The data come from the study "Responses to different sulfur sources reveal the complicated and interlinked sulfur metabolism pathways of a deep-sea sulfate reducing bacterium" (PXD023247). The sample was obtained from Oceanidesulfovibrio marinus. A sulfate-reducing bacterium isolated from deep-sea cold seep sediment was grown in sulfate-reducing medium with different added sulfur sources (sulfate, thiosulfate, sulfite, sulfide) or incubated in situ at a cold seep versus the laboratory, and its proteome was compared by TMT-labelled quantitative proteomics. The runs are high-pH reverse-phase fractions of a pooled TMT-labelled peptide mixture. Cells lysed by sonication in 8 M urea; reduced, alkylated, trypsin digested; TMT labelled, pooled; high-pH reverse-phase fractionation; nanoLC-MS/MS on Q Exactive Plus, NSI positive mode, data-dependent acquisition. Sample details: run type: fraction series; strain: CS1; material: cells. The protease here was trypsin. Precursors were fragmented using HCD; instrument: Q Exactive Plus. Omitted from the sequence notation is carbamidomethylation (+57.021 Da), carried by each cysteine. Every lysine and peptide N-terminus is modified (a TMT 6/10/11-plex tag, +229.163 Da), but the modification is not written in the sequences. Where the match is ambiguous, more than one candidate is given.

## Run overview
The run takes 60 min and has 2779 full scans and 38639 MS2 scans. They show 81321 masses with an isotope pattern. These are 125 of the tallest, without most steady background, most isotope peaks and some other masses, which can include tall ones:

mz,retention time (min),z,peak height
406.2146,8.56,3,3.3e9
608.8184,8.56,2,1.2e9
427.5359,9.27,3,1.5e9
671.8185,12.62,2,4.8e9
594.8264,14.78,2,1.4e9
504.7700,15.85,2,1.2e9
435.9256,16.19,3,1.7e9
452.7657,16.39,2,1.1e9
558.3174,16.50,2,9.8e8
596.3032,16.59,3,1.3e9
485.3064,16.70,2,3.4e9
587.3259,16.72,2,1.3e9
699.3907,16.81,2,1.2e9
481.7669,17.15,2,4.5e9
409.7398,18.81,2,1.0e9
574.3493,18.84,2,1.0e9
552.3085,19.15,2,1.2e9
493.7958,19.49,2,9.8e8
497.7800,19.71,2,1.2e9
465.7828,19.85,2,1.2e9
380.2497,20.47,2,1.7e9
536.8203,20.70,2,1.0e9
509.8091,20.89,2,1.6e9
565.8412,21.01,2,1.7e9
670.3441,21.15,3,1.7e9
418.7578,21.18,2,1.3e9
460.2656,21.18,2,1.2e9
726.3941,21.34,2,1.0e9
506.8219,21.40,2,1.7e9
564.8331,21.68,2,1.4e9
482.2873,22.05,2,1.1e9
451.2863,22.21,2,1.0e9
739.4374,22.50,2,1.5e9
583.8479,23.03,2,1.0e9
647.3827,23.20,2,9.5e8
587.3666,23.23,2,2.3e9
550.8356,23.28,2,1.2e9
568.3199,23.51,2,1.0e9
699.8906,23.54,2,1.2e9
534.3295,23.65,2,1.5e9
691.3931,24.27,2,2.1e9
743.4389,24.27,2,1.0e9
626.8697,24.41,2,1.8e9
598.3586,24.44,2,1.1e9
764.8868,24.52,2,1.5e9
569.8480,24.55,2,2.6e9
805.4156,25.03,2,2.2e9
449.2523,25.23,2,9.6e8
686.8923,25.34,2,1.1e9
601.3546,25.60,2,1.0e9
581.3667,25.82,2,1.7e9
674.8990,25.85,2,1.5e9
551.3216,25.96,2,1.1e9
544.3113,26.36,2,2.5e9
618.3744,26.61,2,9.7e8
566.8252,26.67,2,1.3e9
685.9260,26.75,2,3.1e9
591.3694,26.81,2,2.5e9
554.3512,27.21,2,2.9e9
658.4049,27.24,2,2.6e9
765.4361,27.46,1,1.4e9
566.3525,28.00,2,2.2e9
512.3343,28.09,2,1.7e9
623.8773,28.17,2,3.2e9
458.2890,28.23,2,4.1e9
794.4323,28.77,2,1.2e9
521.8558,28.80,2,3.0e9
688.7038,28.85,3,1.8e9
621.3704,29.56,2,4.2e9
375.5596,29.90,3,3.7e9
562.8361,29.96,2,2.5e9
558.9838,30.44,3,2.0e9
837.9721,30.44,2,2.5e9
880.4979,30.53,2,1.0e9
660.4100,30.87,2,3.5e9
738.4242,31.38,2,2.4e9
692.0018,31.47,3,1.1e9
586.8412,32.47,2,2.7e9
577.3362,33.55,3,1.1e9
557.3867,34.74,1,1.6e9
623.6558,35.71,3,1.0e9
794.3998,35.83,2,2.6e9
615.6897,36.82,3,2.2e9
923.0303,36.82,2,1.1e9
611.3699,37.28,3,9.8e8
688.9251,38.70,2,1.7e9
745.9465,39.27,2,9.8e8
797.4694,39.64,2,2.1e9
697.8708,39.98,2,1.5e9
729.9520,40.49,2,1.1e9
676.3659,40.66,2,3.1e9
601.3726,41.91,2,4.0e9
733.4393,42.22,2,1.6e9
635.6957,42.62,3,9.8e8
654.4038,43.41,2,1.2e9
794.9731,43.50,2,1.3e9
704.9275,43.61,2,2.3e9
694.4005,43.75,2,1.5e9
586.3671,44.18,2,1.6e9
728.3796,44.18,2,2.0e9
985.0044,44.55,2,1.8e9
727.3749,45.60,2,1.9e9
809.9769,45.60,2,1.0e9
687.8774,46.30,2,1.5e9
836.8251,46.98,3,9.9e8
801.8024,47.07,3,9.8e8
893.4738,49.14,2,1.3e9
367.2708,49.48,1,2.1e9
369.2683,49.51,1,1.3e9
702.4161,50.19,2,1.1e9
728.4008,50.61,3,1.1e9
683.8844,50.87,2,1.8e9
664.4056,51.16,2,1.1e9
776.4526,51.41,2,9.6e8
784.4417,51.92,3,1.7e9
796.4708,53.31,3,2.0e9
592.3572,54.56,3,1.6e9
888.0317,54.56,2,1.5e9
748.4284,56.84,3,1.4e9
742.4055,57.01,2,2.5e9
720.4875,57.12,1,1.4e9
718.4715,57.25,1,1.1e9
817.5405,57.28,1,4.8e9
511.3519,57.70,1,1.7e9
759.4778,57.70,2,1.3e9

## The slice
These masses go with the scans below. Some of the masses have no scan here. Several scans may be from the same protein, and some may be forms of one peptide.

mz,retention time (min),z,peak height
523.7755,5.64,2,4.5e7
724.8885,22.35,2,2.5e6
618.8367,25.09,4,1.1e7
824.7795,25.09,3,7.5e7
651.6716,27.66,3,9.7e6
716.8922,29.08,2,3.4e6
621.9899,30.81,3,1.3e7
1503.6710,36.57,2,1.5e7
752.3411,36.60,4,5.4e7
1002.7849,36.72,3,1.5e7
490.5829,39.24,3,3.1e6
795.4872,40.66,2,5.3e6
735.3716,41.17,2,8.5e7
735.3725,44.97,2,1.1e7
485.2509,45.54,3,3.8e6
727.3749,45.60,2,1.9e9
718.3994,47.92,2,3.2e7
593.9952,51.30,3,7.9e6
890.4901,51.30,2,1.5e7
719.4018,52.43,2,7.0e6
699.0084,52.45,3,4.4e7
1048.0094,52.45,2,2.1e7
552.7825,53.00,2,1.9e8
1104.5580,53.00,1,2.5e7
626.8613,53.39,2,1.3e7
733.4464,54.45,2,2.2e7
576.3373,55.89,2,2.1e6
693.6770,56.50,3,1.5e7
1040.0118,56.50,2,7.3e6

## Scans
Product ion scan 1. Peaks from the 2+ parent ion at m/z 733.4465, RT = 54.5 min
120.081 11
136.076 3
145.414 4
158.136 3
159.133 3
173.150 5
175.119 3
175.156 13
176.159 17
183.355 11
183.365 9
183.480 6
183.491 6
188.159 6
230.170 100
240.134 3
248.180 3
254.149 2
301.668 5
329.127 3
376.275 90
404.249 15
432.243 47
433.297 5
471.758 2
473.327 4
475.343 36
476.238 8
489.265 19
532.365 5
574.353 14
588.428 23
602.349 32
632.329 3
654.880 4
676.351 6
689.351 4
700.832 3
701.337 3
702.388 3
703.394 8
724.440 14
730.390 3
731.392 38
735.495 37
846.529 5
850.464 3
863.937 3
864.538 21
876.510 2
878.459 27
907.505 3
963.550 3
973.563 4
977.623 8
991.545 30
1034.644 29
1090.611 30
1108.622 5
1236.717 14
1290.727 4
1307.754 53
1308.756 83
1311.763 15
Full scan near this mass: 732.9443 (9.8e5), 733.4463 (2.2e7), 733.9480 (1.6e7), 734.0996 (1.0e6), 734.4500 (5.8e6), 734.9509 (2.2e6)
What each peak is:
120.081 → Imm-F
230.170 → tag ion
376.275 → y1+
404.249 → a1+
432.243 → b1+
475.343 → y2+
489.265 → b2+
574.353 → a3+
588.428 → y3+
602.349 → b3+
703.394 → a4+
724.440 → precursor-H2O++
731.392 → b4+
735.495 → y4+
846.529 → y5-H2O+
850.464 → a5+
864.538 → y5+
878.459 → b5+
963.550 → a6+
977.623 → y6+
991.545 → b6+
1034.644 → y7+
1090.611 → b7+
Assignment: W[Oxidation]GLEFLVK (prob. 90%)

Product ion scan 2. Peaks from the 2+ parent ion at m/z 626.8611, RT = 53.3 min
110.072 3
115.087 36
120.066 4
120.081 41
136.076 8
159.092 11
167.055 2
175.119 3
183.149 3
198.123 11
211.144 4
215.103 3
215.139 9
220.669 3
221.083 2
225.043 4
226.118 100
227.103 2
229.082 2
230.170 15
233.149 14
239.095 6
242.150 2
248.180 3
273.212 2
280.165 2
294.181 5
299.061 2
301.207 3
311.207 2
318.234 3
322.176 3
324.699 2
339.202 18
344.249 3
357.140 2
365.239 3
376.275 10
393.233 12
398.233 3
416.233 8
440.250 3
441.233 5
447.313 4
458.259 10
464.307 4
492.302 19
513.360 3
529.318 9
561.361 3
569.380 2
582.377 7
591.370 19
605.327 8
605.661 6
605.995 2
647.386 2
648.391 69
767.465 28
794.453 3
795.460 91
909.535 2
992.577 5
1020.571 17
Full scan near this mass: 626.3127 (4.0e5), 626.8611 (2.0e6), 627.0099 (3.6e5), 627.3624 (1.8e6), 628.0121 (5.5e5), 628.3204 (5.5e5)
What each peak is:
120.066 → y1+
120.081 → Imm-F
136.076 → Imm-Y
198.123 → internal PQ-CO
215.139 → y2-H2O+
226.118 → internal PQ
230.170 → tag ion
233.149 → y2+
242.150 → internal QL
339.202 → internal PQL
365.239 → a1+
393.233 → b1+
440.250 → y4-H2O+
441.233 → y4-NH3+
458.259 → y4+
464.307 → a2+
492.302 → b2+
591.370 → b3+
605.327 → y5+
648.391 → b4+
767.465 → a5+
795.460 → b5+
992.577 → a7+
1020.571 → b7+
Assignment: YVVGFPQLT (prob. 99%)

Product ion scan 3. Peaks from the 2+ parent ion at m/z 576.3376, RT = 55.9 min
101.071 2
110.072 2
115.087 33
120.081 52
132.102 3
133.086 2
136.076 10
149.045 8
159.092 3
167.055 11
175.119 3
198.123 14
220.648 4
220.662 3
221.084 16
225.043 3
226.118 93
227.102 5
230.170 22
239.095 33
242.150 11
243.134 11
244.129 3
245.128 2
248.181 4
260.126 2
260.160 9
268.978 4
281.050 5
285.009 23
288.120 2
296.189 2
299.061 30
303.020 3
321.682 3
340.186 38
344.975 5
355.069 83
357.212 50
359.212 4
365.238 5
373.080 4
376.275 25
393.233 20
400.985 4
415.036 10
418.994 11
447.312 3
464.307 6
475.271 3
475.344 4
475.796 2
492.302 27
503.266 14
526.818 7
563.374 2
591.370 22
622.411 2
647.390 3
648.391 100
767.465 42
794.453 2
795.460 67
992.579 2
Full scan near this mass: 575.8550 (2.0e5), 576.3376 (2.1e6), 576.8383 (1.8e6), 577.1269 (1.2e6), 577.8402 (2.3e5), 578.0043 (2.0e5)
Relative to scan 2, the neutral mass is about 101.05 Da lighter. Shared peaks include scan 2's b1+, b2+, b3+, b4+ and b5+. Shifted by that mass: that scan's y2+ to 132.102 (y1+ here), y4+ to 357.212 (y3+ here).
What each peak is:
101.071 → Imm-Q
120.081 → Imm-F
132.102 → y1+
136.076 → Imm-Y
198.123 → internal PQ-CO
226.118 → internal PQ
230.170 → tag ion
242.150 → y2-H2O+
243.134 → y2-NH3+
245.128 → internal FP
260.160 → y2+
340.186 → y3-NH3+
357.212 → y3+
365.238 → a1+
393.233 → b1+
464.307 → a2+
492.302 → b2+
563.374 → a3+
591.370 → b3+
648.391 → b4+
767.465 → a5+
795.460 → b5+
Assignment: YVVGFPQL (prob. 99%)

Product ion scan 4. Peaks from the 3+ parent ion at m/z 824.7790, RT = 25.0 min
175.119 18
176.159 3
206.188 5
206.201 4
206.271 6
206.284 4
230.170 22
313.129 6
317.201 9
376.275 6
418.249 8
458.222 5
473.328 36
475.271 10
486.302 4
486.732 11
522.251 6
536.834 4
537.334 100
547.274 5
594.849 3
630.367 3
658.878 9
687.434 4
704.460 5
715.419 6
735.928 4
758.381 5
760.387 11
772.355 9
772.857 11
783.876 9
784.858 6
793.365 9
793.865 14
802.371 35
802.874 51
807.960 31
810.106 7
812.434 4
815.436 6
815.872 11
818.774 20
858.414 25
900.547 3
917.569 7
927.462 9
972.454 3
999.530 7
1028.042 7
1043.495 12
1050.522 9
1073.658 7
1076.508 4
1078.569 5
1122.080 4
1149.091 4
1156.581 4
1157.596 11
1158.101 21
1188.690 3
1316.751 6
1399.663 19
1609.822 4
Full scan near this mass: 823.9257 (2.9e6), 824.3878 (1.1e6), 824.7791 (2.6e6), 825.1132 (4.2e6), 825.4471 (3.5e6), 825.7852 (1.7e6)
What each peak is:
175.119 → y1+
230.170 → tag ion
317.201 → b1+
418.249 → b2+
475.271 → b3+
537.334 → y8++
594.849 → y9++
630.367 → y10++
658.878 → y11++
687.434 → y4-NH3+
704.460 → y4+
715.419 → y12++
807.960 → y15++
818.774 → precursor-H2O+++
858.414 → b8+
900.547 → y6-NH3+
917.569 → y6+
972.454 → b10+
999.530 → y20++
1028.042 → y21++
1043.495 → b11+
1073.658 → y8+
1078.569 → y22++
1156.581 → b12+
1188.690 → y9+
1316.751 → y11+
1399.663 → b15+
Assignment: STGPGGGDGGALGADGVNVATKR (prob. 99%)

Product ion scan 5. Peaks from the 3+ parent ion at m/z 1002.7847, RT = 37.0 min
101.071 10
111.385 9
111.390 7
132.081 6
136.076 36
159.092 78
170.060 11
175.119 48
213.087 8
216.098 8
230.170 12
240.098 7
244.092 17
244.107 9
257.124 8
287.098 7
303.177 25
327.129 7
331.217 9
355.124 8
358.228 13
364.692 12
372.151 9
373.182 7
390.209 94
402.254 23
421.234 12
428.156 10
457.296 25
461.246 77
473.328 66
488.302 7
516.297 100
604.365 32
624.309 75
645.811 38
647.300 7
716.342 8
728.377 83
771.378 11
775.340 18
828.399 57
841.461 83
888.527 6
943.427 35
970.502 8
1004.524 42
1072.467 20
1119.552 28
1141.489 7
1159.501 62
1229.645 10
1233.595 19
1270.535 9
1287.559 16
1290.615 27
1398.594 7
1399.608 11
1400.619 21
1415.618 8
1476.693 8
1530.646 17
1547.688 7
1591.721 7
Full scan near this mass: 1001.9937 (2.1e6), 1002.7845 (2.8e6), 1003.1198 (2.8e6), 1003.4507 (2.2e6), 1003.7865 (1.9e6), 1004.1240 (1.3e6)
What each peak is:
101.071 → Imm-Q
136.076 → Imm-Y
159.092 → Imm-W
175.119 → y1+
213.087 → internal PD
216.098 → internal QS
230.170 → tag ion
244.092 → internal DQ
244.107 → internal GW
257.124 → internal QQ
287.098 → internal DNG
303.177 → y2+
327.129 → internal NPD
331.217 → b1+
372.151 → internal DQQ
373.182 → y3-NH3+
390.209 → y3+
402.254 → b2+
461.246 → y4+
488.302 → a3+
516.297 → b3+
624.309 → y5+
728.377 → b5+
771.378 → y6+
828.399 → y7+
841.461 → b6+
943.427 → y8+
1004.524 → b7+
1072.467 → y9+
1119.552 → b8+
1141.489 → y10-H2O+
1159.501 → y10+
1233.595 → b9+
1270.535 → y11-NH3+
1287.559 → y11+
1290.615 → b10+
1398.594 → y12-NH3+
1399.608 → y12-NH3+ iso1
1415.618 → y12+
1476.693 → b11+
1530.646 → y13+
1591.721 → b12+
Assignment: TANPDLYDNGWDQQSEDGFYASQR (prob. 99%)

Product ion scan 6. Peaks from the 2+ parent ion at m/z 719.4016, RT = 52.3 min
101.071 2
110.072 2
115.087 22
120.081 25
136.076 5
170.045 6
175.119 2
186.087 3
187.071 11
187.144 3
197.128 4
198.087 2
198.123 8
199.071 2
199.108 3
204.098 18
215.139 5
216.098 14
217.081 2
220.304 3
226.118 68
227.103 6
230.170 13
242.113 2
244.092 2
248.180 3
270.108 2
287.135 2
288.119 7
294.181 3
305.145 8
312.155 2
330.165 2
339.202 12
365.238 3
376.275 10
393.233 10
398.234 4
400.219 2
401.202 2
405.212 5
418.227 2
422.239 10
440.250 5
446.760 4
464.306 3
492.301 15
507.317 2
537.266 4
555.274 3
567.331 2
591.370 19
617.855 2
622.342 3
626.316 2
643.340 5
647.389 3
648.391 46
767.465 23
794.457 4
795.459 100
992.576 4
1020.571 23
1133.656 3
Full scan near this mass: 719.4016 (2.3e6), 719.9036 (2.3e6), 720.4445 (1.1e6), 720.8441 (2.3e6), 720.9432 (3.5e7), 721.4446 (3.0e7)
Relative to scan 2, this peptide measures about 185.08 Da heavier. Recurring here: that scan's b1+, b2+, b3+, b4+, b5+ and b7+. Shifted by that mass: scan 2's y1+ to 305.145 (y3+ here), y2+ to 418.227 (y4+ here), y4+ to 643.340 (y6+ here).
What each peak is:
101.071 → Imm-Q
120.081 → Imm-F
136.076 → Imm-Y
186.087 → y2-H2O+
187.071 → y2-NH3+
187.144 → internal LT-CO
197.128 → internal LT-H2O
198.087 → internal TN-H2O
198.123 → internal PQ-CO
204.098 → y2+
215.139 → internal LT
216.098 → internal TN
226.118 → internal PQ
230.170 → tag ion
287.135 → y3-H2O+
288.119 → y3-NH3+
305.145 → y3+
339.202 → internal PQL
365.238 → a1+
393.233 → b1+
400.219 → y4-H2O+
401.202 → y4-NH3+
418.227 → y4+
440.250 → internal PQLT
464.306 → a2+
492.301 → b2+
591.370 → b3+
626.316 → y6-NH3+
643.340 → y6+
648.391 → b4+
767.465 → a5+
795.459 → b5+
992.576 → a7+
1020.571 → b7+
1133.656 → b8+
Assignment: YVVGFPQLTNA (prob. 99%)

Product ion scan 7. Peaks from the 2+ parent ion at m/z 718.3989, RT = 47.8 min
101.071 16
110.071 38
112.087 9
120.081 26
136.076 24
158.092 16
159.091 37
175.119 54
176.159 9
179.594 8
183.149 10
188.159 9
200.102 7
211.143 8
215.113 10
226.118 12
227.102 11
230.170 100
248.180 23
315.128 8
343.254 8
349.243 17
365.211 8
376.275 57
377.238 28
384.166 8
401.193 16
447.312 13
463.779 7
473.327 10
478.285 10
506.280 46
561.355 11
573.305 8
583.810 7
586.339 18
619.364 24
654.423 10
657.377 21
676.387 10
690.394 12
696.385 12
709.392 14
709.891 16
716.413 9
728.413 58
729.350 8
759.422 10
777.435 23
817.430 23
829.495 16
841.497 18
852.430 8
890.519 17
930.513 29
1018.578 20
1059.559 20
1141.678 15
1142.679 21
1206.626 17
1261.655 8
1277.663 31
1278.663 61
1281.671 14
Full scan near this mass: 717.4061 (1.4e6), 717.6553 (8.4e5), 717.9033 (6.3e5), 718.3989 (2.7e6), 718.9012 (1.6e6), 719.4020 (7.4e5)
What each peak is:
101.071 → Imm-Q
112.087 → Imm-R-NH3
120.081 → Imm-F
158.092 → y1-NH3+
159.091 → Imm-W
175.119 → y1+
215.113 → y2-NH3+
230.170 → tag ion
349.243 → a1+
377.238 → b1+
401.193 → y3-NH3+
478.285 → a2+
506.280 → b2+
619.364 → b3+
676.387 → b4+
709.392 → precursor-H2O++
709.891 → precursor-NH3++
759.422 → b5-H2O+
777.435 → b5+
817.430 → y7+
890.519 → b6+
930.513 → y8+
1018.578 → b7+
1059.559 → y9+
Assignment: FEIGTIQWGR (prob. 99%)

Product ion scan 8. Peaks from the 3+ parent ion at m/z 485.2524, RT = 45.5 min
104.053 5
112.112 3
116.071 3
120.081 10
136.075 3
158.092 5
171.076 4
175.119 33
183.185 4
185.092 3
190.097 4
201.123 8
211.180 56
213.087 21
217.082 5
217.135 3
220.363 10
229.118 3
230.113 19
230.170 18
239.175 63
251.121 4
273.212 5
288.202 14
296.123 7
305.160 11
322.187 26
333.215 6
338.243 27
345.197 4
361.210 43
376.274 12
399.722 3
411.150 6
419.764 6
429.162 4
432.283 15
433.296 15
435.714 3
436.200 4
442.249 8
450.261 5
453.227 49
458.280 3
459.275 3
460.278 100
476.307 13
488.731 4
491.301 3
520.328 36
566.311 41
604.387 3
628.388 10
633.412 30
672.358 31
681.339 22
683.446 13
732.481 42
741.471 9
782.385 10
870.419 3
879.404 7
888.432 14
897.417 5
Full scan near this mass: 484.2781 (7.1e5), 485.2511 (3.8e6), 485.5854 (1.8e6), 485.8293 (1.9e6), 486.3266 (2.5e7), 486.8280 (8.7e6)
What each peak is:
104.053 → Imm-M
120.081 → Imm-F
158.092 → y1-NH3+
175.119 → y1+
185.092 → internal PD-CO
201.123 → internal DL-CO
213.087 → internal PD
217.082 → internal DT
229.118 → internal DL
230.170 → tag ion
305.160 → y2-NH3+
322.187 → y2+
333.215 → a1+
361.210 → b1+
429.162 → internal PDTD
432.283 → a2+
436.200 → y3-NH3+
453.227 → y3+
460.278 → b2+
488.731 → y8-H2O++
566.311 → y4+
672.358 → b4+
681.339 → y5+
782.385 → y6+
870.419 → b6-H2O+
879.404 → y7-H2O+
888.432 → b6+
897.417 → y7+
Assignment: MVPDTDLMFR (prob. 99%)

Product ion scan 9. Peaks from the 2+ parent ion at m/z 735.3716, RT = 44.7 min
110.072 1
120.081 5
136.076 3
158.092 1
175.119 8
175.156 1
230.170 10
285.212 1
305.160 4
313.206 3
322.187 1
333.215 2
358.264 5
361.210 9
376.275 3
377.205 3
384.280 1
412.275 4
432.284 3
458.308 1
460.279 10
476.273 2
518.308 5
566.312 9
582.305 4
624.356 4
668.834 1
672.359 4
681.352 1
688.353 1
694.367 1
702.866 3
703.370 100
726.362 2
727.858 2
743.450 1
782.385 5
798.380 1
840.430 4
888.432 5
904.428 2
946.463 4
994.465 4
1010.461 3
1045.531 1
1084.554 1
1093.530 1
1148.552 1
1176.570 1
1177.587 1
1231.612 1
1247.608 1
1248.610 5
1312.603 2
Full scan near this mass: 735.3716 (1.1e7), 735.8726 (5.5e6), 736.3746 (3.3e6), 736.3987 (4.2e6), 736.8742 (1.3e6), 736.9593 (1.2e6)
Against scan 8, the neutral mass is about 15.99 Da heavier. Recurring here: that scan's y1+, y2+, y4+ and y6+. Shifted by that mass: scan 8's b1+ to 377.205, b2+ to 476.273, b4+ to 688.353, b6+ to 904.428.
What each peak is:
120.081 → Imm-F
158.092 → y1-NH3+
175.119 → y1+
230.170 → tag ion
305.160 → y2-NH3+
322.187 → y2+
377.205 → b1+
412.275 → b2-CH4SO+
476.273 → b2+
566.312 → y4+
624.356 → b4-CH4SO+
688.353 → b4+
703.370 → precursor-CH4SO++
726.362 → precursor-H2O++
782.385 → y6+
840.430 → b6-CH4SO+
904.428 → b6+
994.465 → y8+
1084.554 → b8-CH4SO+
1093.530 → y9+
1148.552 → b8+
Assignment: M[Oxidation]VPDTDLMFR (prob. 95%)

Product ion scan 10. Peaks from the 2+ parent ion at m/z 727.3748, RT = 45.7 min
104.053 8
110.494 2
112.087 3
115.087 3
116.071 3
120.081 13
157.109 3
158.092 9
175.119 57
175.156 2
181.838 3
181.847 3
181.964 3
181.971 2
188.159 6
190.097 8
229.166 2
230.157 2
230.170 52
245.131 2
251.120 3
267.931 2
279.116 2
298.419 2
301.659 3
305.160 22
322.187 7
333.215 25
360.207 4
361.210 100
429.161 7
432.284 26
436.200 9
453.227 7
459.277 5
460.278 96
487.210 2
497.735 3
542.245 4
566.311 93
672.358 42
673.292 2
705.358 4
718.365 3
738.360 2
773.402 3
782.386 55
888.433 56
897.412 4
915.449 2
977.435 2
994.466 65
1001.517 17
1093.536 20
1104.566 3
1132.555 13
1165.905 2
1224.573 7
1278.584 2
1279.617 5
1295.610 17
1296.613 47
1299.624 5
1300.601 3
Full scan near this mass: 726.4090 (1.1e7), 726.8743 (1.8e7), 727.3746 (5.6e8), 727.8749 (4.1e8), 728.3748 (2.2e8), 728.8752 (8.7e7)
The same neutral mass as scan 8, in a different charge state and at about the same time. Recurring here: that scan's b4+, b6+, y1+, y2+, y3+, y4+, y6+ and y7+.
What each peak is:
104.053 → Imm-M
112.087 → Imm-R-NH3
120.081 → Imm-F
157.109 → y1-H2O+
158.092 → y1-NH3+
175.119 → y1+
230.170 → tag ion
245.131 → internal LM
251.120 → internal MF-CO
279.116 → internal MF
305.160 → y2-NH3+
322.187 → y2+
333.215 → a1+
361.210 → b1+
429.161 → internal PDTD
432.284 → a2+
436.200 → y3-NH3+
453.227 → y3+
460.278 → b2+
497.735 → y8++
542.245 → internal PDTDL
566.311 → y4+
672.358 → b4+
718.365 → precursor-H2O++
773.402 → b5+
782.386 → y6+
888.433 → b6+
897.412 → y7+
977.435 → y8-NH3+
994.466 → y8+
1001.517 → b7+
1093.536 → y9+
1104.566 → a8+
1132.555 → b8+
1279.617 → b9+
Assignment: MVPDTDLMFR (prob. 99%)

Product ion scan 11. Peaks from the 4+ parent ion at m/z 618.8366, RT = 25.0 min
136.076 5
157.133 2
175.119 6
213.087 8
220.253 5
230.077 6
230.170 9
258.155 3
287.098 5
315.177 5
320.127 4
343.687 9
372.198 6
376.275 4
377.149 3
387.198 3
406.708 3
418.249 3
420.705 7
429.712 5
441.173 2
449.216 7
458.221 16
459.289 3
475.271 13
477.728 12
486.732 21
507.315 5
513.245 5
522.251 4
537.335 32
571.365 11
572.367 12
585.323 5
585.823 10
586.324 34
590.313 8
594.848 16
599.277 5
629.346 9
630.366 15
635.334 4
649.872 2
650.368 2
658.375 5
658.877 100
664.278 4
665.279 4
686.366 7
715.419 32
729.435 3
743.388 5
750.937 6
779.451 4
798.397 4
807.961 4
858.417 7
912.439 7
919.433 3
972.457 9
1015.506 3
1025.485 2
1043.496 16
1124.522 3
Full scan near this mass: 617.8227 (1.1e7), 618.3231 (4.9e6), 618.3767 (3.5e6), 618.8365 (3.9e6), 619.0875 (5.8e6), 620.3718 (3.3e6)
Same neutral mass as scan 4, in a different charge state and at about the same time. Recurring here: that scan's b11+, y1+, y8++, y9++, y10++, y11++, y12++ and y15++.
What each peak is:
175.119 → y1+
230.077 → internal GGD
230.170 → tag ion
287.098 → internal GGGD
418.249 → b2+
441.173 → internal PGGGDG
459.289 → y6++
475.271 → b3+
537.335 → y8++
594.848 → y9++
629.346 → b5+
630.366 → y10++
649.872 → y11-H2O++
650.368 → y11-NH3++
658.375 → a6+
658.877 → y11++
686.366 → b6+
715.419 → y12++
743.388 → b7+
750.937 → y13++
779.451 → y14++
807.961 → y15++
858.417 → b8+
972.457 → b10+
1015.506 → a11+
1025.485 → b11-H2O+
1043.496 → b11+
Assignment: STGPGGGDGGALGADGVNVATKR (prob. 99%)

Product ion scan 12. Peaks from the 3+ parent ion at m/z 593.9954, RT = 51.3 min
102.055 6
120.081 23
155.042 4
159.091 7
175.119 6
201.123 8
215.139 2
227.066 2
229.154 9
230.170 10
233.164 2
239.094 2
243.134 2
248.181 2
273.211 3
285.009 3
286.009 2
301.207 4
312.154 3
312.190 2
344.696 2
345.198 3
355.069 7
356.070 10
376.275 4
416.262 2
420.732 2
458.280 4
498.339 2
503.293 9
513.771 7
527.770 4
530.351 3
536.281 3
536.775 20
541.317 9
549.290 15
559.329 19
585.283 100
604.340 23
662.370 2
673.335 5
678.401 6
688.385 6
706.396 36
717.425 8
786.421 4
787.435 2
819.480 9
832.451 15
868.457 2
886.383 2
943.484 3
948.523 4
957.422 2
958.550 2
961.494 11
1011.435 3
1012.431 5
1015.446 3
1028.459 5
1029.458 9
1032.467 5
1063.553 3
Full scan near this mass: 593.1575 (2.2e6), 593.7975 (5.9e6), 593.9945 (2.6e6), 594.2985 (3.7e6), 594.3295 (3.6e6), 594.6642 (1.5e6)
What each peak is:
102.055 → Imm-E
120.081 → Imm-F
175.119 → y1+
230.170 → tag ion
345.198 → b1+
416.262 → y3+
458.280 → b2+
503.293 → y4+
541.317 → b3-H2O+
559.329 → b3+
604.340 → y5+
678.401 → a4+
688.385 → b4-H2O+
706.396 → b4+
717.425 → y6+
819.480 → b5+
832.451 → y7+
943.484 → y8-H2O+
948.523 → b6+
961.494 → y8+
1063.553 → b7+
Assignment: DLTFIEDLTSQIR (prob. 99%)

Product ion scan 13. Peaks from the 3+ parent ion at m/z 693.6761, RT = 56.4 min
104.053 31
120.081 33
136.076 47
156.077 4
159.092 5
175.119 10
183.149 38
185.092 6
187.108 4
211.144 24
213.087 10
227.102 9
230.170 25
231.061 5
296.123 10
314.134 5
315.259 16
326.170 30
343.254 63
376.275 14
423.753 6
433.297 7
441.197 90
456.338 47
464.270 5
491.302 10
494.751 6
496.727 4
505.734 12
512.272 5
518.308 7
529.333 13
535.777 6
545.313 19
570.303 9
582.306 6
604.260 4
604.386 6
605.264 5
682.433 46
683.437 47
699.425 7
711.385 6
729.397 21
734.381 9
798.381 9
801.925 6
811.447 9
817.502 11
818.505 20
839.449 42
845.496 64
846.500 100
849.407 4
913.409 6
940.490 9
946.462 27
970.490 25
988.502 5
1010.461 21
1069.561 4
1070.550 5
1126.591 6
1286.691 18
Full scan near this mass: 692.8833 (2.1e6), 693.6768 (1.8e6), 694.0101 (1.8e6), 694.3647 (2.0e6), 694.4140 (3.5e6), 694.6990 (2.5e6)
What each peak is:
104.053 → Imm-M
120.081 → Imm-F
136.076 → Imm-Y
175.119 → y1+
230.170 → tag ion
296.123 → internal PDT-H2O
314.134 → internal PDT
464.270 → b2+
496.727 → y8-H2O++
505.734 → y8++
518.308 → y4-CH4SO+
582.306 → y4+
734.381 → y6-CH4SO+
798.381 → y6+
839.449 → b5+
849.407 → y7-CH4SO+
913.409 → y7+
946.462 → y8-CH4SO+
970.490 → b6+
1010.461 → y8+
1069.561 → b7+
Assignment: AYIDFMVPDTDLM[Oxidation]FR (prob. 99%)

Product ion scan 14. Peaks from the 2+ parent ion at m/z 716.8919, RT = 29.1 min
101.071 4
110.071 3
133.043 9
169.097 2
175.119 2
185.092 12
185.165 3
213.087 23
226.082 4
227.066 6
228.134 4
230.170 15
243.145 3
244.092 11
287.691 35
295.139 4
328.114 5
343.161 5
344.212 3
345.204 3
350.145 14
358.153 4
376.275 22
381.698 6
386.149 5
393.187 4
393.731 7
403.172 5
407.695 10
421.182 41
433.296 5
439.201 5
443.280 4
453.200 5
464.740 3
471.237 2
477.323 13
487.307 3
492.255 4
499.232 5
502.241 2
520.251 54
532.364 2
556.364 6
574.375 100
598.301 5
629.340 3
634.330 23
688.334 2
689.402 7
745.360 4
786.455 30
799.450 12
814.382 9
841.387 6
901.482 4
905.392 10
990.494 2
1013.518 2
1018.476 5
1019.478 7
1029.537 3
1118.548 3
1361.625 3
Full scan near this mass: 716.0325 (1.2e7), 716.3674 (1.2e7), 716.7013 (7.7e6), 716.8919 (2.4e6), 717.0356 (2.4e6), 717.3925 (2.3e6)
What each peak is:
175.119 → y1+
230.170 → tag ion
344.212 → b1+
443.280 → b2+
520.251 → y5-NH3+
556.364 → b3+
634.330 → y6+
799.450 → b6+
990.494 → y10+
Assignment: NVIAGDPAFSGR (prob. 90%)

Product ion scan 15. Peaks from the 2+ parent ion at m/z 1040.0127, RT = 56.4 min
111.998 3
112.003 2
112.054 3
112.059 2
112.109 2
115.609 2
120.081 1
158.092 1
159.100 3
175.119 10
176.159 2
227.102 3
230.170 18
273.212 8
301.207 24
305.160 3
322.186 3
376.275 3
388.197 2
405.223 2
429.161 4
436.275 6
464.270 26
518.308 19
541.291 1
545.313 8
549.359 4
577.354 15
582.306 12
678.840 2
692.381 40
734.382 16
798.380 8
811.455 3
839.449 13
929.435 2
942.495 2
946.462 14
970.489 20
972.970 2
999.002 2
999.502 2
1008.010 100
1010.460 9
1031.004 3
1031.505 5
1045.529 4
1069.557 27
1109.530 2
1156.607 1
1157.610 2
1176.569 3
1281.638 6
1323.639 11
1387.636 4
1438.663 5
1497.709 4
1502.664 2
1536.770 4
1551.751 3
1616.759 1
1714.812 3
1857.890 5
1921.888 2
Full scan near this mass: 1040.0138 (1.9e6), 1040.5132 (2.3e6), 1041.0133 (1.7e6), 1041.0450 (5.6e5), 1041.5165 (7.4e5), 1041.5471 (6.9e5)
Same neutral mass as scan 13, at another charge and at about the same time. Shared peaks include scan 13's b2+, b5+, b6+, b7+, y1+, y4+, y6+ and y8+.
What each peak is:
120.081 → Imm-F
158.092 → y1-NH3+
175.119 → y1+
230.170 → tag ion
273.212 → a1+
301.207 → b1+
305.160 → y2-NH3+
322.186 → y2+
405.223 → y3-CH4SO+
429.161 → internal PDTD
436.275 → a2+
464.270 → b2+
518.308 → y4-CH4SO+
549.359 → a3+
577.354 → b3+
582.306 → y4+
692.381 → b4+
734.382 → y6-CH4SO+
798.380 → y6+
811.455 → a5+
839.449 → b5+
942.495 → a6+
946.462 → y8-CH4SO+
970.489 → b6+
1008.010 → precursor-CH4SO++
1010.460 → y8+
1031.004 → precursor-H2O++
1031.505 → precursor-H2O++ iso1
1045.529 → y9-CH4SO+
1069.557 → b7+
1109.530 → y9+
1176.569 → y10-CH4SO+
1281.638 → b9+
1323.639 → y11-CH4SO+
1387.636 → y11+
1438.663 → y12-CH4SO+
1497.709 → b11+
1502.664 → y12+
1551.751 → y13-CH4SO+
1714.812 → y14-CH4SO+
Assignment: AYIDFMVPDTDLM[Oxidation]FR (prob. 99%)

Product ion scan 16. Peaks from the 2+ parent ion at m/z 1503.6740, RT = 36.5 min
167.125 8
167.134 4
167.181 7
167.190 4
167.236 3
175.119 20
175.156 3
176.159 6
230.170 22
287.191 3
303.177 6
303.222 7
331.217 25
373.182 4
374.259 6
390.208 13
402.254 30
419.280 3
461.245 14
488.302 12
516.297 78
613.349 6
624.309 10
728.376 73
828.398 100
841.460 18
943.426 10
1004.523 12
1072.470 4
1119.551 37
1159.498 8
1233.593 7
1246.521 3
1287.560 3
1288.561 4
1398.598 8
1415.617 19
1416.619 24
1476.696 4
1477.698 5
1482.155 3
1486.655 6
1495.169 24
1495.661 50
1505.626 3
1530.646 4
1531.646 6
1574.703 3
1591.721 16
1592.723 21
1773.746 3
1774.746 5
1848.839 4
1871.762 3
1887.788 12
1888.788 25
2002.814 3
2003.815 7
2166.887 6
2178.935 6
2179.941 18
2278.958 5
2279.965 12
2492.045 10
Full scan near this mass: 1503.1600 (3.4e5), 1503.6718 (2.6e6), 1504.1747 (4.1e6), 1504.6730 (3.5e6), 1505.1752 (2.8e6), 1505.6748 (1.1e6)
The same neutral mass as scan 5, at another charge and at about the same time. Shared peaks include that scan's y5+, y7+, y8+, y9+, y10+, y11+, y12+ and y13+.
What each peak is:
175.119 → y1+
230.170 → tag ion
303.177 → y2+
303.222 → a1+
331.217 → b1+
373.182 → y3-NH3+
374.259 → a2+
390.208 → y3+
402.254 → b2+
461.245 → y4+
488.302 → a3+
516.297 → b3+
613.349 → b4+
624.309 → y5+
728.376 → b5+
828.398 → y7+
841.460 → b6+
943.426 → y8+
1004.523 → b7+
1072.470 → y9+
1119.551 → b8+
1159.498 → y10+
1233.593 → b9+
1287.560 → y11+
1288.561 → y11+ iso1
1398.598 → y12-NH3+
1415.617 → y12+
1416.619 → y12+ iso1
1476.696 → b11+
1477.698 → b11+ iso1
1530.646 → y13+
1531.646 → y13+ iso1
1574.703 → b12-NH3+
1591.721 → b12+
1592.723 → b12+ iso1
1773.746 → y15+
1774.746 → y15+ iso1
1887.788 → y16+
1888.788 → y16+ iso1
2002.814 → y17+
2003.815 → y17+ iso1
2178.935 → b17+
2278.958 → y19+
Assignment: TANPDLYDNGWDQQSEDGFYASQR (prob. 99%)

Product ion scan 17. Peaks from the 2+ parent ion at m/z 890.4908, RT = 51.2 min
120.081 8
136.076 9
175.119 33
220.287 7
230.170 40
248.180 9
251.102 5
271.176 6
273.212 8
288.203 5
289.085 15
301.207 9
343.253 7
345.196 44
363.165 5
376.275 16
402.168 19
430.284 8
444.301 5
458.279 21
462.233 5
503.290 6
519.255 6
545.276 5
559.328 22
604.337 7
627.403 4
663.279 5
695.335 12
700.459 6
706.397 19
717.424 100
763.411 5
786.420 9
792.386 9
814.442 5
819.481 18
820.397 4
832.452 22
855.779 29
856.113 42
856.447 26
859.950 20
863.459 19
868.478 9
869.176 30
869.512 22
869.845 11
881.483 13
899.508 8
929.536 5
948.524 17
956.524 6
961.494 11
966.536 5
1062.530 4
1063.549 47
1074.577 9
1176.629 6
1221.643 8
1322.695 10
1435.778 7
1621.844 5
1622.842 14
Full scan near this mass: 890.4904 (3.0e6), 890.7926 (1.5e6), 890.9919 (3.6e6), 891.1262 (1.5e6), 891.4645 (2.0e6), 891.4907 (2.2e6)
The same neutral mass as scan 12, in a different charge state and at about the same time. Shared peaks include scan 12's b6+, b7+, y1+, y4+, y5+, y6+, y7+ and y8+.
What each peak is:
120.081 → Imm-F
175.119 → y1+
230.170 → tag ion
271.176 → y2-NH3+
288.203 → y2+
345.196 → b1+
430.284 → a2+
458.279 → b2+
503.290 → y4+
559.328 → b3+
604.337 → y5+
706.397 → b4+
717.424 → y6+
814.442 → y7-H2O+
819.481 → b5+
832.452 → y7+
881.483 → precursor-H2O++
948.524 → b6+
961.494 → y8+
1063.549 → b7+
1074.577 → y9+
1176.629 → b8+
1221.643 → y10+
1322.695 → y11+
1435.778 → y12+
Assignment: DLTFIEDLTSQIR (prob. 99%)

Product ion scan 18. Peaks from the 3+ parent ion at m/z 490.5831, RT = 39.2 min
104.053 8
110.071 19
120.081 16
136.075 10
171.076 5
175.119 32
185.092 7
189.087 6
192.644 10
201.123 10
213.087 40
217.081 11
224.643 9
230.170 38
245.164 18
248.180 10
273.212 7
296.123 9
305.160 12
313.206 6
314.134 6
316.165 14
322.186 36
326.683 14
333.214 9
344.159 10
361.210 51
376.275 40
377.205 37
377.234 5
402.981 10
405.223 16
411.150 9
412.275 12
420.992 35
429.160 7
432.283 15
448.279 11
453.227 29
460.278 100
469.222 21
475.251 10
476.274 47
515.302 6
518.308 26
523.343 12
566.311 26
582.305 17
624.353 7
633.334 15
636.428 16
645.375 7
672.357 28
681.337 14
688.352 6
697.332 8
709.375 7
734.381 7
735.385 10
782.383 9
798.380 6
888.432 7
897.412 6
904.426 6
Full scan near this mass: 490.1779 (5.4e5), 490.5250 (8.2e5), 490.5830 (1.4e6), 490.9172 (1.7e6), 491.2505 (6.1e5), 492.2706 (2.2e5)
Same neutral mass as scan 9, at another charge, but 6 min earlier. Shared peaks include scan 9's b1+, b2+, b4+, b6+, y1+, y2+, y4+ and y6+.
What each peak is:
104.053 → Imm-M
120.081 → Imm-F
175.119 → y1+
230.170 → tag ion
296.123 → internal PDT-H2O
305.160 → y2-NH3+
314.134 → internal PDT
322.186 → y2+
377.205 → b1+
412.275 → b2-CH4SO+
429.160 → internal PDTD
448.279 → a2+
453.227 → y3+
476.274 → b2+
566.311 → y4+
624.353 → b4-CH4SO+
681.337 → y5+
688.352 → b4+
782.383 → y6+
897.412 → y7+
904.426 → b6+
Assignment: M[Oxidation]VPDTDLMFR (prob. 65%); else MVPDTDLM[Oxidation]FR (prob. 35%)

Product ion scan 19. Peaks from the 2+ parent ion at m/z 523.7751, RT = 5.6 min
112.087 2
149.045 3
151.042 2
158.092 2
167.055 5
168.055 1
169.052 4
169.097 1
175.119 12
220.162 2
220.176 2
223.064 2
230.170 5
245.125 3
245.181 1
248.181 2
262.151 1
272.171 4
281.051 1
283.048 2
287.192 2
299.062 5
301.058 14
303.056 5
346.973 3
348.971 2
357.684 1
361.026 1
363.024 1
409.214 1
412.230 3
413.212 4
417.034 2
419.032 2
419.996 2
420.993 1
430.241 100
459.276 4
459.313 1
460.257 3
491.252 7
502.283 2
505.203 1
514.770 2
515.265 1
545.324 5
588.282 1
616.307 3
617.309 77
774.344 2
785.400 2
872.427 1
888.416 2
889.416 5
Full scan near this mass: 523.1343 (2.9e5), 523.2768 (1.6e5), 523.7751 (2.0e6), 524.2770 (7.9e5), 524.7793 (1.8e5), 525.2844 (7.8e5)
What each peak is:
112.087 → Imm-R-NH3
158.092 → y1-NH3+
169.097 → internal PA
175.119 → y1+
230.170 → tag ion
245.125 → y2-NH3+
262.151 → y2+
287.192 → b1+
412.230 → y4-H2O+
413.212 → y4-NH3+
430.241 → y4+
502.283 → b3+
514.770 → precursor-H2O++
515.265 → precursor-NH3++
617.309 → b4+
785.400 → b6+
872.427 → b7+
Assignment: GTNDPASR (prob. 80%); else anything else (prob. 20%)

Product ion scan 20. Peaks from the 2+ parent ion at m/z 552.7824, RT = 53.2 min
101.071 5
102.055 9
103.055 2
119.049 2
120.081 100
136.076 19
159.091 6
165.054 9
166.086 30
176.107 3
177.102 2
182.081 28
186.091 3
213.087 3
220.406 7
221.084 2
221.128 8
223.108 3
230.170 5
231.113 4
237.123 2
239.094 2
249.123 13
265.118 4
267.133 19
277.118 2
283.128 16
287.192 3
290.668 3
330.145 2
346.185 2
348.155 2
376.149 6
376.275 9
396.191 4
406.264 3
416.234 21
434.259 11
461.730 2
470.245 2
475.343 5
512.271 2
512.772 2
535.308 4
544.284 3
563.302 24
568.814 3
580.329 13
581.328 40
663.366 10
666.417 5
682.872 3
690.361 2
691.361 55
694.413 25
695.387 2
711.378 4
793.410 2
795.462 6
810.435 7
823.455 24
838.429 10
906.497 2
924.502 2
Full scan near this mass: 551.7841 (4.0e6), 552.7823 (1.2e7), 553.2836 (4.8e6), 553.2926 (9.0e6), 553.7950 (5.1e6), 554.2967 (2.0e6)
What each peak is:
101.071 → Imm-Q
102.055 → Imm-E
120.081 → Imm-F
166.086 → y1+
230.170 → tag ion
249.123 → y2-H2O+
267.133 → y2+
277.118 → internal EF
287.192 → b1+
396.191 → y3-H2O+
416.234 → b2+
535.308 → a3+
563.302 → b3+
663.366 → a4+
691.361 → b4+
810.435 → a5+
838.429 → b5+
Assignment: GEFQFTF (prob. 99%)

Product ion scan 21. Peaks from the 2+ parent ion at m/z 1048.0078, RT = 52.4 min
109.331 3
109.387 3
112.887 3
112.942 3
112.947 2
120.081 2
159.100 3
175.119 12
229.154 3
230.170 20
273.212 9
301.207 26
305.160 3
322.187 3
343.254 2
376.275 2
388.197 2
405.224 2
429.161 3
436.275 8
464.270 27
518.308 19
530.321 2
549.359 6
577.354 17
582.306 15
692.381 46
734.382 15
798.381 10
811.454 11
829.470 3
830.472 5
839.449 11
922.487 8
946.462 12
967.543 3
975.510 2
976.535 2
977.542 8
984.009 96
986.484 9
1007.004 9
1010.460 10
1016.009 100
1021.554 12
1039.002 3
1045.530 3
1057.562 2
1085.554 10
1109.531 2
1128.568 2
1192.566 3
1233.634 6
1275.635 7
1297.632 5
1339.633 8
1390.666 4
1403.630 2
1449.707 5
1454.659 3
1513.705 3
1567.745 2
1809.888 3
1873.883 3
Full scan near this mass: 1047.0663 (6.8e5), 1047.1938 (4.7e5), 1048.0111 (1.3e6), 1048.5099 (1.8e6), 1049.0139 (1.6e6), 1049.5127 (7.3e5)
Compared with scan 15, the neutral mass is about 15.99 Da heavier. Shared peaks include scan 15's b4+, b5+, y1+, y2+, y4+, y6+, y8+ and y9+. Moved by the same mass: scan 15's b6+ to 986.484, b7+ to 1085.554, b9+ to 1297.632, b11+ to 1513.705, y11+ to 1403.630.
What each peak is:
120.081 → Imm-F
175.119 → y1+
230.170 → tag ion
273.212 → a1+
301.207 → b1+
305.160 → y2-NH3+
322.187 → y2+
405.224 → y3-CH4SO+
429.161 → internal PDTD
436.275 → a2+
464.270 → b2+
518.308 → y4-CH4SO+
549.359 → a3+
577.354 → b3+
582.306 → y4+
692.381 → b4+
734.382 → y6-CH4SO+
798.381 → y6+
811.454 → a5+
839.449 → b5+
922.487 → b6-CH4SO+
946.462 → y8-CH4SO+
986.484 → b6+
1010.460 → y8+
1016.009 → precursor-CH4SO++
1021.554 → b7-CH4SO+
1039.002 → precursor-H2O++
1045.530 → y9-CH4SO+
1057.562 → a7+
1085.554 → b7+
1109.531 → y9+
1192.566 → y10-CH4SO+
1233.634 → b9-CH4SO+
1297.632 → b9+
1339.633 → y11-CH4SO+
1403.630 → y11+
1449.707 → b11-CH4SO+
1454.659 → y12-CH4SO+
1513.705 → b11+
1567.745 → y13-CH4SO+
Assignment: AYIDFM[Oxidation]VPDTDLM[Oxidation]FR (prob. 99%)

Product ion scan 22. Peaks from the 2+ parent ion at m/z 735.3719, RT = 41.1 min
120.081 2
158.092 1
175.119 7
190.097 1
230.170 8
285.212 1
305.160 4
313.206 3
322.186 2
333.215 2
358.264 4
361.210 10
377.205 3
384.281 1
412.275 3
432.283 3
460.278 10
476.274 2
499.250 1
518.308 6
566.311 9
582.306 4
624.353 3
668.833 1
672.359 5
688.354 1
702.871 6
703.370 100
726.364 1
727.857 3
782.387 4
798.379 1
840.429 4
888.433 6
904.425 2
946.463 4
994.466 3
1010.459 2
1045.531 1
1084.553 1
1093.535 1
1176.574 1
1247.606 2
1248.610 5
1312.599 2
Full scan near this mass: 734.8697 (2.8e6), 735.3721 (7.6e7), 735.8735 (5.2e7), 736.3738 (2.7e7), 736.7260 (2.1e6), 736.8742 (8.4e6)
Same precursor as scan 9, but 4 min earlier. The peaks in common include that scan's b4+, b6+, y1+, y2+, y4+, y6+, y8+ and y9+.
What each peak is:
120.081 → Imm-F
158.092 → y1-NH3+
175.119 → y1+
230.170 → tag ion
305.160 → y2-NH3+
322.186 → y2+
377.205 → b1+
412.275 → b2-CH4SO+
476.274 → b2+
566.311 → y4+
624.353 → b4-CH4SO+
688.354 → b4+
703.370 → precursor-CH4SO++
726.364 → precursor-H2O++
782.387 → y6+
840.429 → b6-CH4SO+
904.425 → b6+
994.466 → y8+
1084.553 → b8-CH4SO+
1093.535 → y9+
Assignment: M[Oxidation]VPDTDLMFR (prob. 85%); else MVPDTDLM[Oxidation]FR (prob. 15%)

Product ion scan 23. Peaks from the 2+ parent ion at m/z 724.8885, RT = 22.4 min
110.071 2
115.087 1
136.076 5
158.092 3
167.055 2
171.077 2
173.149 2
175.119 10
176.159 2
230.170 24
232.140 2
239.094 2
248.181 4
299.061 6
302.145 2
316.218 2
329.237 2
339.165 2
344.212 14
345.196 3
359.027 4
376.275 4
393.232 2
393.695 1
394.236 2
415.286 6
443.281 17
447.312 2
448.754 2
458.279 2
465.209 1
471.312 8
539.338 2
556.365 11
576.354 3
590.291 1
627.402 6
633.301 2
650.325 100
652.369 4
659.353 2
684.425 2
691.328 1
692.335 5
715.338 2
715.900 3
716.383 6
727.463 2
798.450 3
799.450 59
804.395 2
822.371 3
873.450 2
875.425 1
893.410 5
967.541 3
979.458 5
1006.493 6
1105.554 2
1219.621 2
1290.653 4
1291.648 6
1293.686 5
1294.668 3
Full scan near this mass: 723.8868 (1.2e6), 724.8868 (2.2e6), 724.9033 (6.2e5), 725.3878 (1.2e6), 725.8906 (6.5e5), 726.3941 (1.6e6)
What each peak is: no ion series assigned
Assignment: unassigned

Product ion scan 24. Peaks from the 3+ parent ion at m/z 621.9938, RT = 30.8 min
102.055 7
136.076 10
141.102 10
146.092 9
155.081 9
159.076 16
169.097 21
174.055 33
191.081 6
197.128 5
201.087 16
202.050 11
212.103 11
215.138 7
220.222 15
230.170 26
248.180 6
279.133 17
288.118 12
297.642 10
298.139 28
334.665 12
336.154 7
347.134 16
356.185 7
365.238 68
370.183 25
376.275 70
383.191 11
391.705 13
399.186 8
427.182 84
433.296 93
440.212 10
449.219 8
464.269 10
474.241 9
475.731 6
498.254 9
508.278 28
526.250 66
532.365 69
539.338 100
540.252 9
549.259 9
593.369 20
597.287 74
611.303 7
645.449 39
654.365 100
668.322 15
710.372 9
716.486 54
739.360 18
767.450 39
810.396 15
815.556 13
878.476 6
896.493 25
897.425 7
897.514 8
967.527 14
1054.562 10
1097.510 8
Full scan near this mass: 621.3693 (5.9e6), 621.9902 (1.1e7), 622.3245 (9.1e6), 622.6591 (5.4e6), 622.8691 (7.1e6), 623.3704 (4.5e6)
What each peak is:
102.055 → Imm-E
136.076 → Imm-Y
230.170 → tag ion
288.118 → internal SAE
376.275 → y1+
539.338 → y2+
654.365 → y3+
739.360 → b4+
767.450 → y4+
810.396 → b5+
878.476 → y5-H2O+
896.493 → y5+
897.425 → b6+
967.527 → y6+
1054.562 → y7+
1097.510 → b8+
Assignment: AGW[Dioxidation]YASAEIDYK (prob. 85%); else anything else (prob. 15%)

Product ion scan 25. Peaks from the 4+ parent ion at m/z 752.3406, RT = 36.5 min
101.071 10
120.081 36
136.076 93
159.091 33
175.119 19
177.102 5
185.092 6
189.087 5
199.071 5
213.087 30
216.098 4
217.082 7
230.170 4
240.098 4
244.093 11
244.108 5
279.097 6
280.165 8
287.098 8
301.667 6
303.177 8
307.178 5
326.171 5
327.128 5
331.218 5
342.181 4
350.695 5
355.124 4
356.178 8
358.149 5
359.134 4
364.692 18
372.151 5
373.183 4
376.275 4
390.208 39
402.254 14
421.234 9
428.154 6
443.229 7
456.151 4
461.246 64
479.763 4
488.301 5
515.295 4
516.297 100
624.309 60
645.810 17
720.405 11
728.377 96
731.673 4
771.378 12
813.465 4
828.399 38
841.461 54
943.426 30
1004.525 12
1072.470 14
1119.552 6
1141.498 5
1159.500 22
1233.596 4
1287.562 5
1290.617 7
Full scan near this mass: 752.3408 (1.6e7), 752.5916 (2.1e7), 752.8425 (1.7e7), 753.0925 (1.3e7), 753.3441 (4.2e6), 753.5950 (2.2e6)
The same neutral mass as scan 16, at another charge and at about the same time. Recurring here: that scan's y3+, y4+, y5+, y7+, y8+, y9+, y10+ and y11+.
What each peak is:
101.071 → Imm-Q
120.081 → Imm-F
136.076 → Imm-Y
159.091 → Imm-W
175.119 → y1+
185.092 → internal PD-CO
189.087 → internal SE-CO
199.071 → internal SE-H2O
213.087 → internal PD
216.098 → internal QS
217.082 → internal SE
230.170 → tag ion
244.093 → internal DQ
244.108 → internal GW
279.097 → internal YD
287.098 → internal DNG
303.177 → y2+
326.171 → internal PDL
327.128 → internal NPD
331.218 → b1+
358.149 → internal NGW
359.134 → internal GWD
372.151 → internal DQQ
373.183 → y3-NH3+
390.208 → y3+
402.254 → b2+
461.246 → y4+
488.301 → a3+
516.297 → b3+
624.309 → y5+
728.377 → b5+
771.378 → y6+
813.465 → a6+
828.399 → y7+
841.461 → b6+
943.426 → y8+
1004.525 → b7+
1072.470 → y9+
1119.552 → b8+
1141.498 → y10-H2O+
1159.500 → y10+
1233.596 → b9+
1287.562 → y11+
1290.617 → b10+
Assignment: TANPDLYDNGWDQQSEDGFYASQR (prob. 99%)

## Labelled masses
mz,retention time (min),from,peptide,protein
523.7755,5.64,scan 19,GTNDPASR (uncertain),"Outer membrane homotrimeric porin (A0A6P1ZL49), if the peptide is right"
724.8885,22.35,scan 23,unknown,-
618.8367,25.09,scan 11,STGPGGGDGGALGADGVNVATKR,Outer membrane homotrimeric porin (A0A6P1ZL49)
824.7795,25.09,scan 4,STGPGGGDGGALGADGVNVATKR,Outer membrane homotrimeric porin (A0A6P1ZL49)
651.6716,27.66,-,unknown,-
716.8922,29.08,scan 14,NVIAGDPAFSGR,Outer membrane homotrimeric porin (A0A6P1ZL49)
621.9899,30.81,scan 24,AGW[Dioxidation]YASAEIDYK,Outer membrane homotrimeric porin (A0A6P1ZL49)
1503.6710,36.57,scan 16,TANPDLYDNGWDQQSEDGFYASQR,Outer membrane homotrimeric porin (A0A6P1ZL49)
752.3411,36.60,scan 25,TANPDLYDNGWDQQSEDGFYASQR,Outer membrane homotrimeric porin (A0A6P1ZL49)
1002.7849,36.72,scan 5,TANPDLYDNGWDQQSEDGFYASQR,Outer membrane homotrimeric porin (A0A6P1ZL49)
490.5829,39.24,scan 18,M[Oxidation]VPDTDLMFR (site uncertain),Outer membrane homotrimeric porin (A0A6P1ZL49)
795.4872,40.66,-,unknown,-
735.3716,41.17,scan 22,M[Oxidation]VPDTDLMFR (site uncertain),Outer membrane homotrimeric porin (A0A6P1ZL49)
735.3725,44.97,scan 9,M[Oxidation]VPDTDLMFR,Outer membrane homotrimeric porin (A0A6P1ZL49)
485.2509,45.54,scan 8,MVPDTDLMFR,Outer membrane homotrimeric porin (A0A6P1ZL49)
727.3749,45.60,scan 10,MVPDTDLMFR,Outer membrane homotrimeric porin (A0A6P1ZL49)
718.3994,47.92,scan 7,FEIGTIQWGR,Outer membrane homotrimeric porin (A0A6P1ZL49)
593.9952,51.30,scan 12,DLTFIEDLTSQIR,Outer membrane homotrimeric porin (A0A6P1ZL49)
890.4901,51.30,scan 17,DLTFIEDLTSQIR,Outer membrane homotrimeric porin (A0A6P1ZL49)
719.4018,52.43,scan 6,YVVGFPQLTNA,Outer membrane homotrimeric porin (A0A6P1ZL49)
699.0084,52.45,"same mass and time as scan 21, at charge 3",AYIDFM[Oxidation]VPDTDLM[Oxidation]FR,Outer membrane homotrimeric porin (A0A6P1ZL49)
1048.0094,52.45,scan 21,AYIDFM[Oxidation]VPDTDLM[Oxidation]FR,Outer membrane homotrimeric porin (A0A6P1ZL49)
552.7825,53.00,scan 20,GEFQFTF,Outer membrane homotrimeric porin (A0A6P1ZL49)
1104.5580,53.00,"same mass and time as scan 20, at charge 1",GEFQFTF,Outer membrane homotrimeric porin (A0A6P1ZL49)
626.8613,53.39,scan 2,YVVGFPQLT,Outer membrane homotrimeric porin (A0A6P1ZL49)
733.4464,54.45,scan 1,W[Oxidation]GLEFLVK,Outer membrane homotrimeric porin (A0A6P1ZL49)
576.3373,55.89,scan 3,YVVGFPQL,Outer membrane homotrimeric porin (A0A6P1ZL49)
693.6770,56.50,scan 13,AYIDFMVPDTDLM[Oxidation]FR,Outer membrane homotrimeric porin (A0A6P1ZL49)
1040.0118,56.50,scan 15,AYIDFMVPDTDLM[Oxidation]FR,Outer membrane homotrimeric porin (A0A6P1ZL49)

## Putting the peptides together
- Scans 1, 2, 3, 4, 5, 6, 7, 8, 9, 10, 11, 12, 13, 14, 15, 16, 17, 18, 20, 21, 22, 24 and 25: 13 peptides of Outer membrane homotrimeric porin (DQK91_00960, A0A6P1ZL49). These scans cover residues 30-36, 39-62, 81-128, 219-230, 316-327, 389-409 and 423-433 of its 534 residues. Scan 19 may belong here too.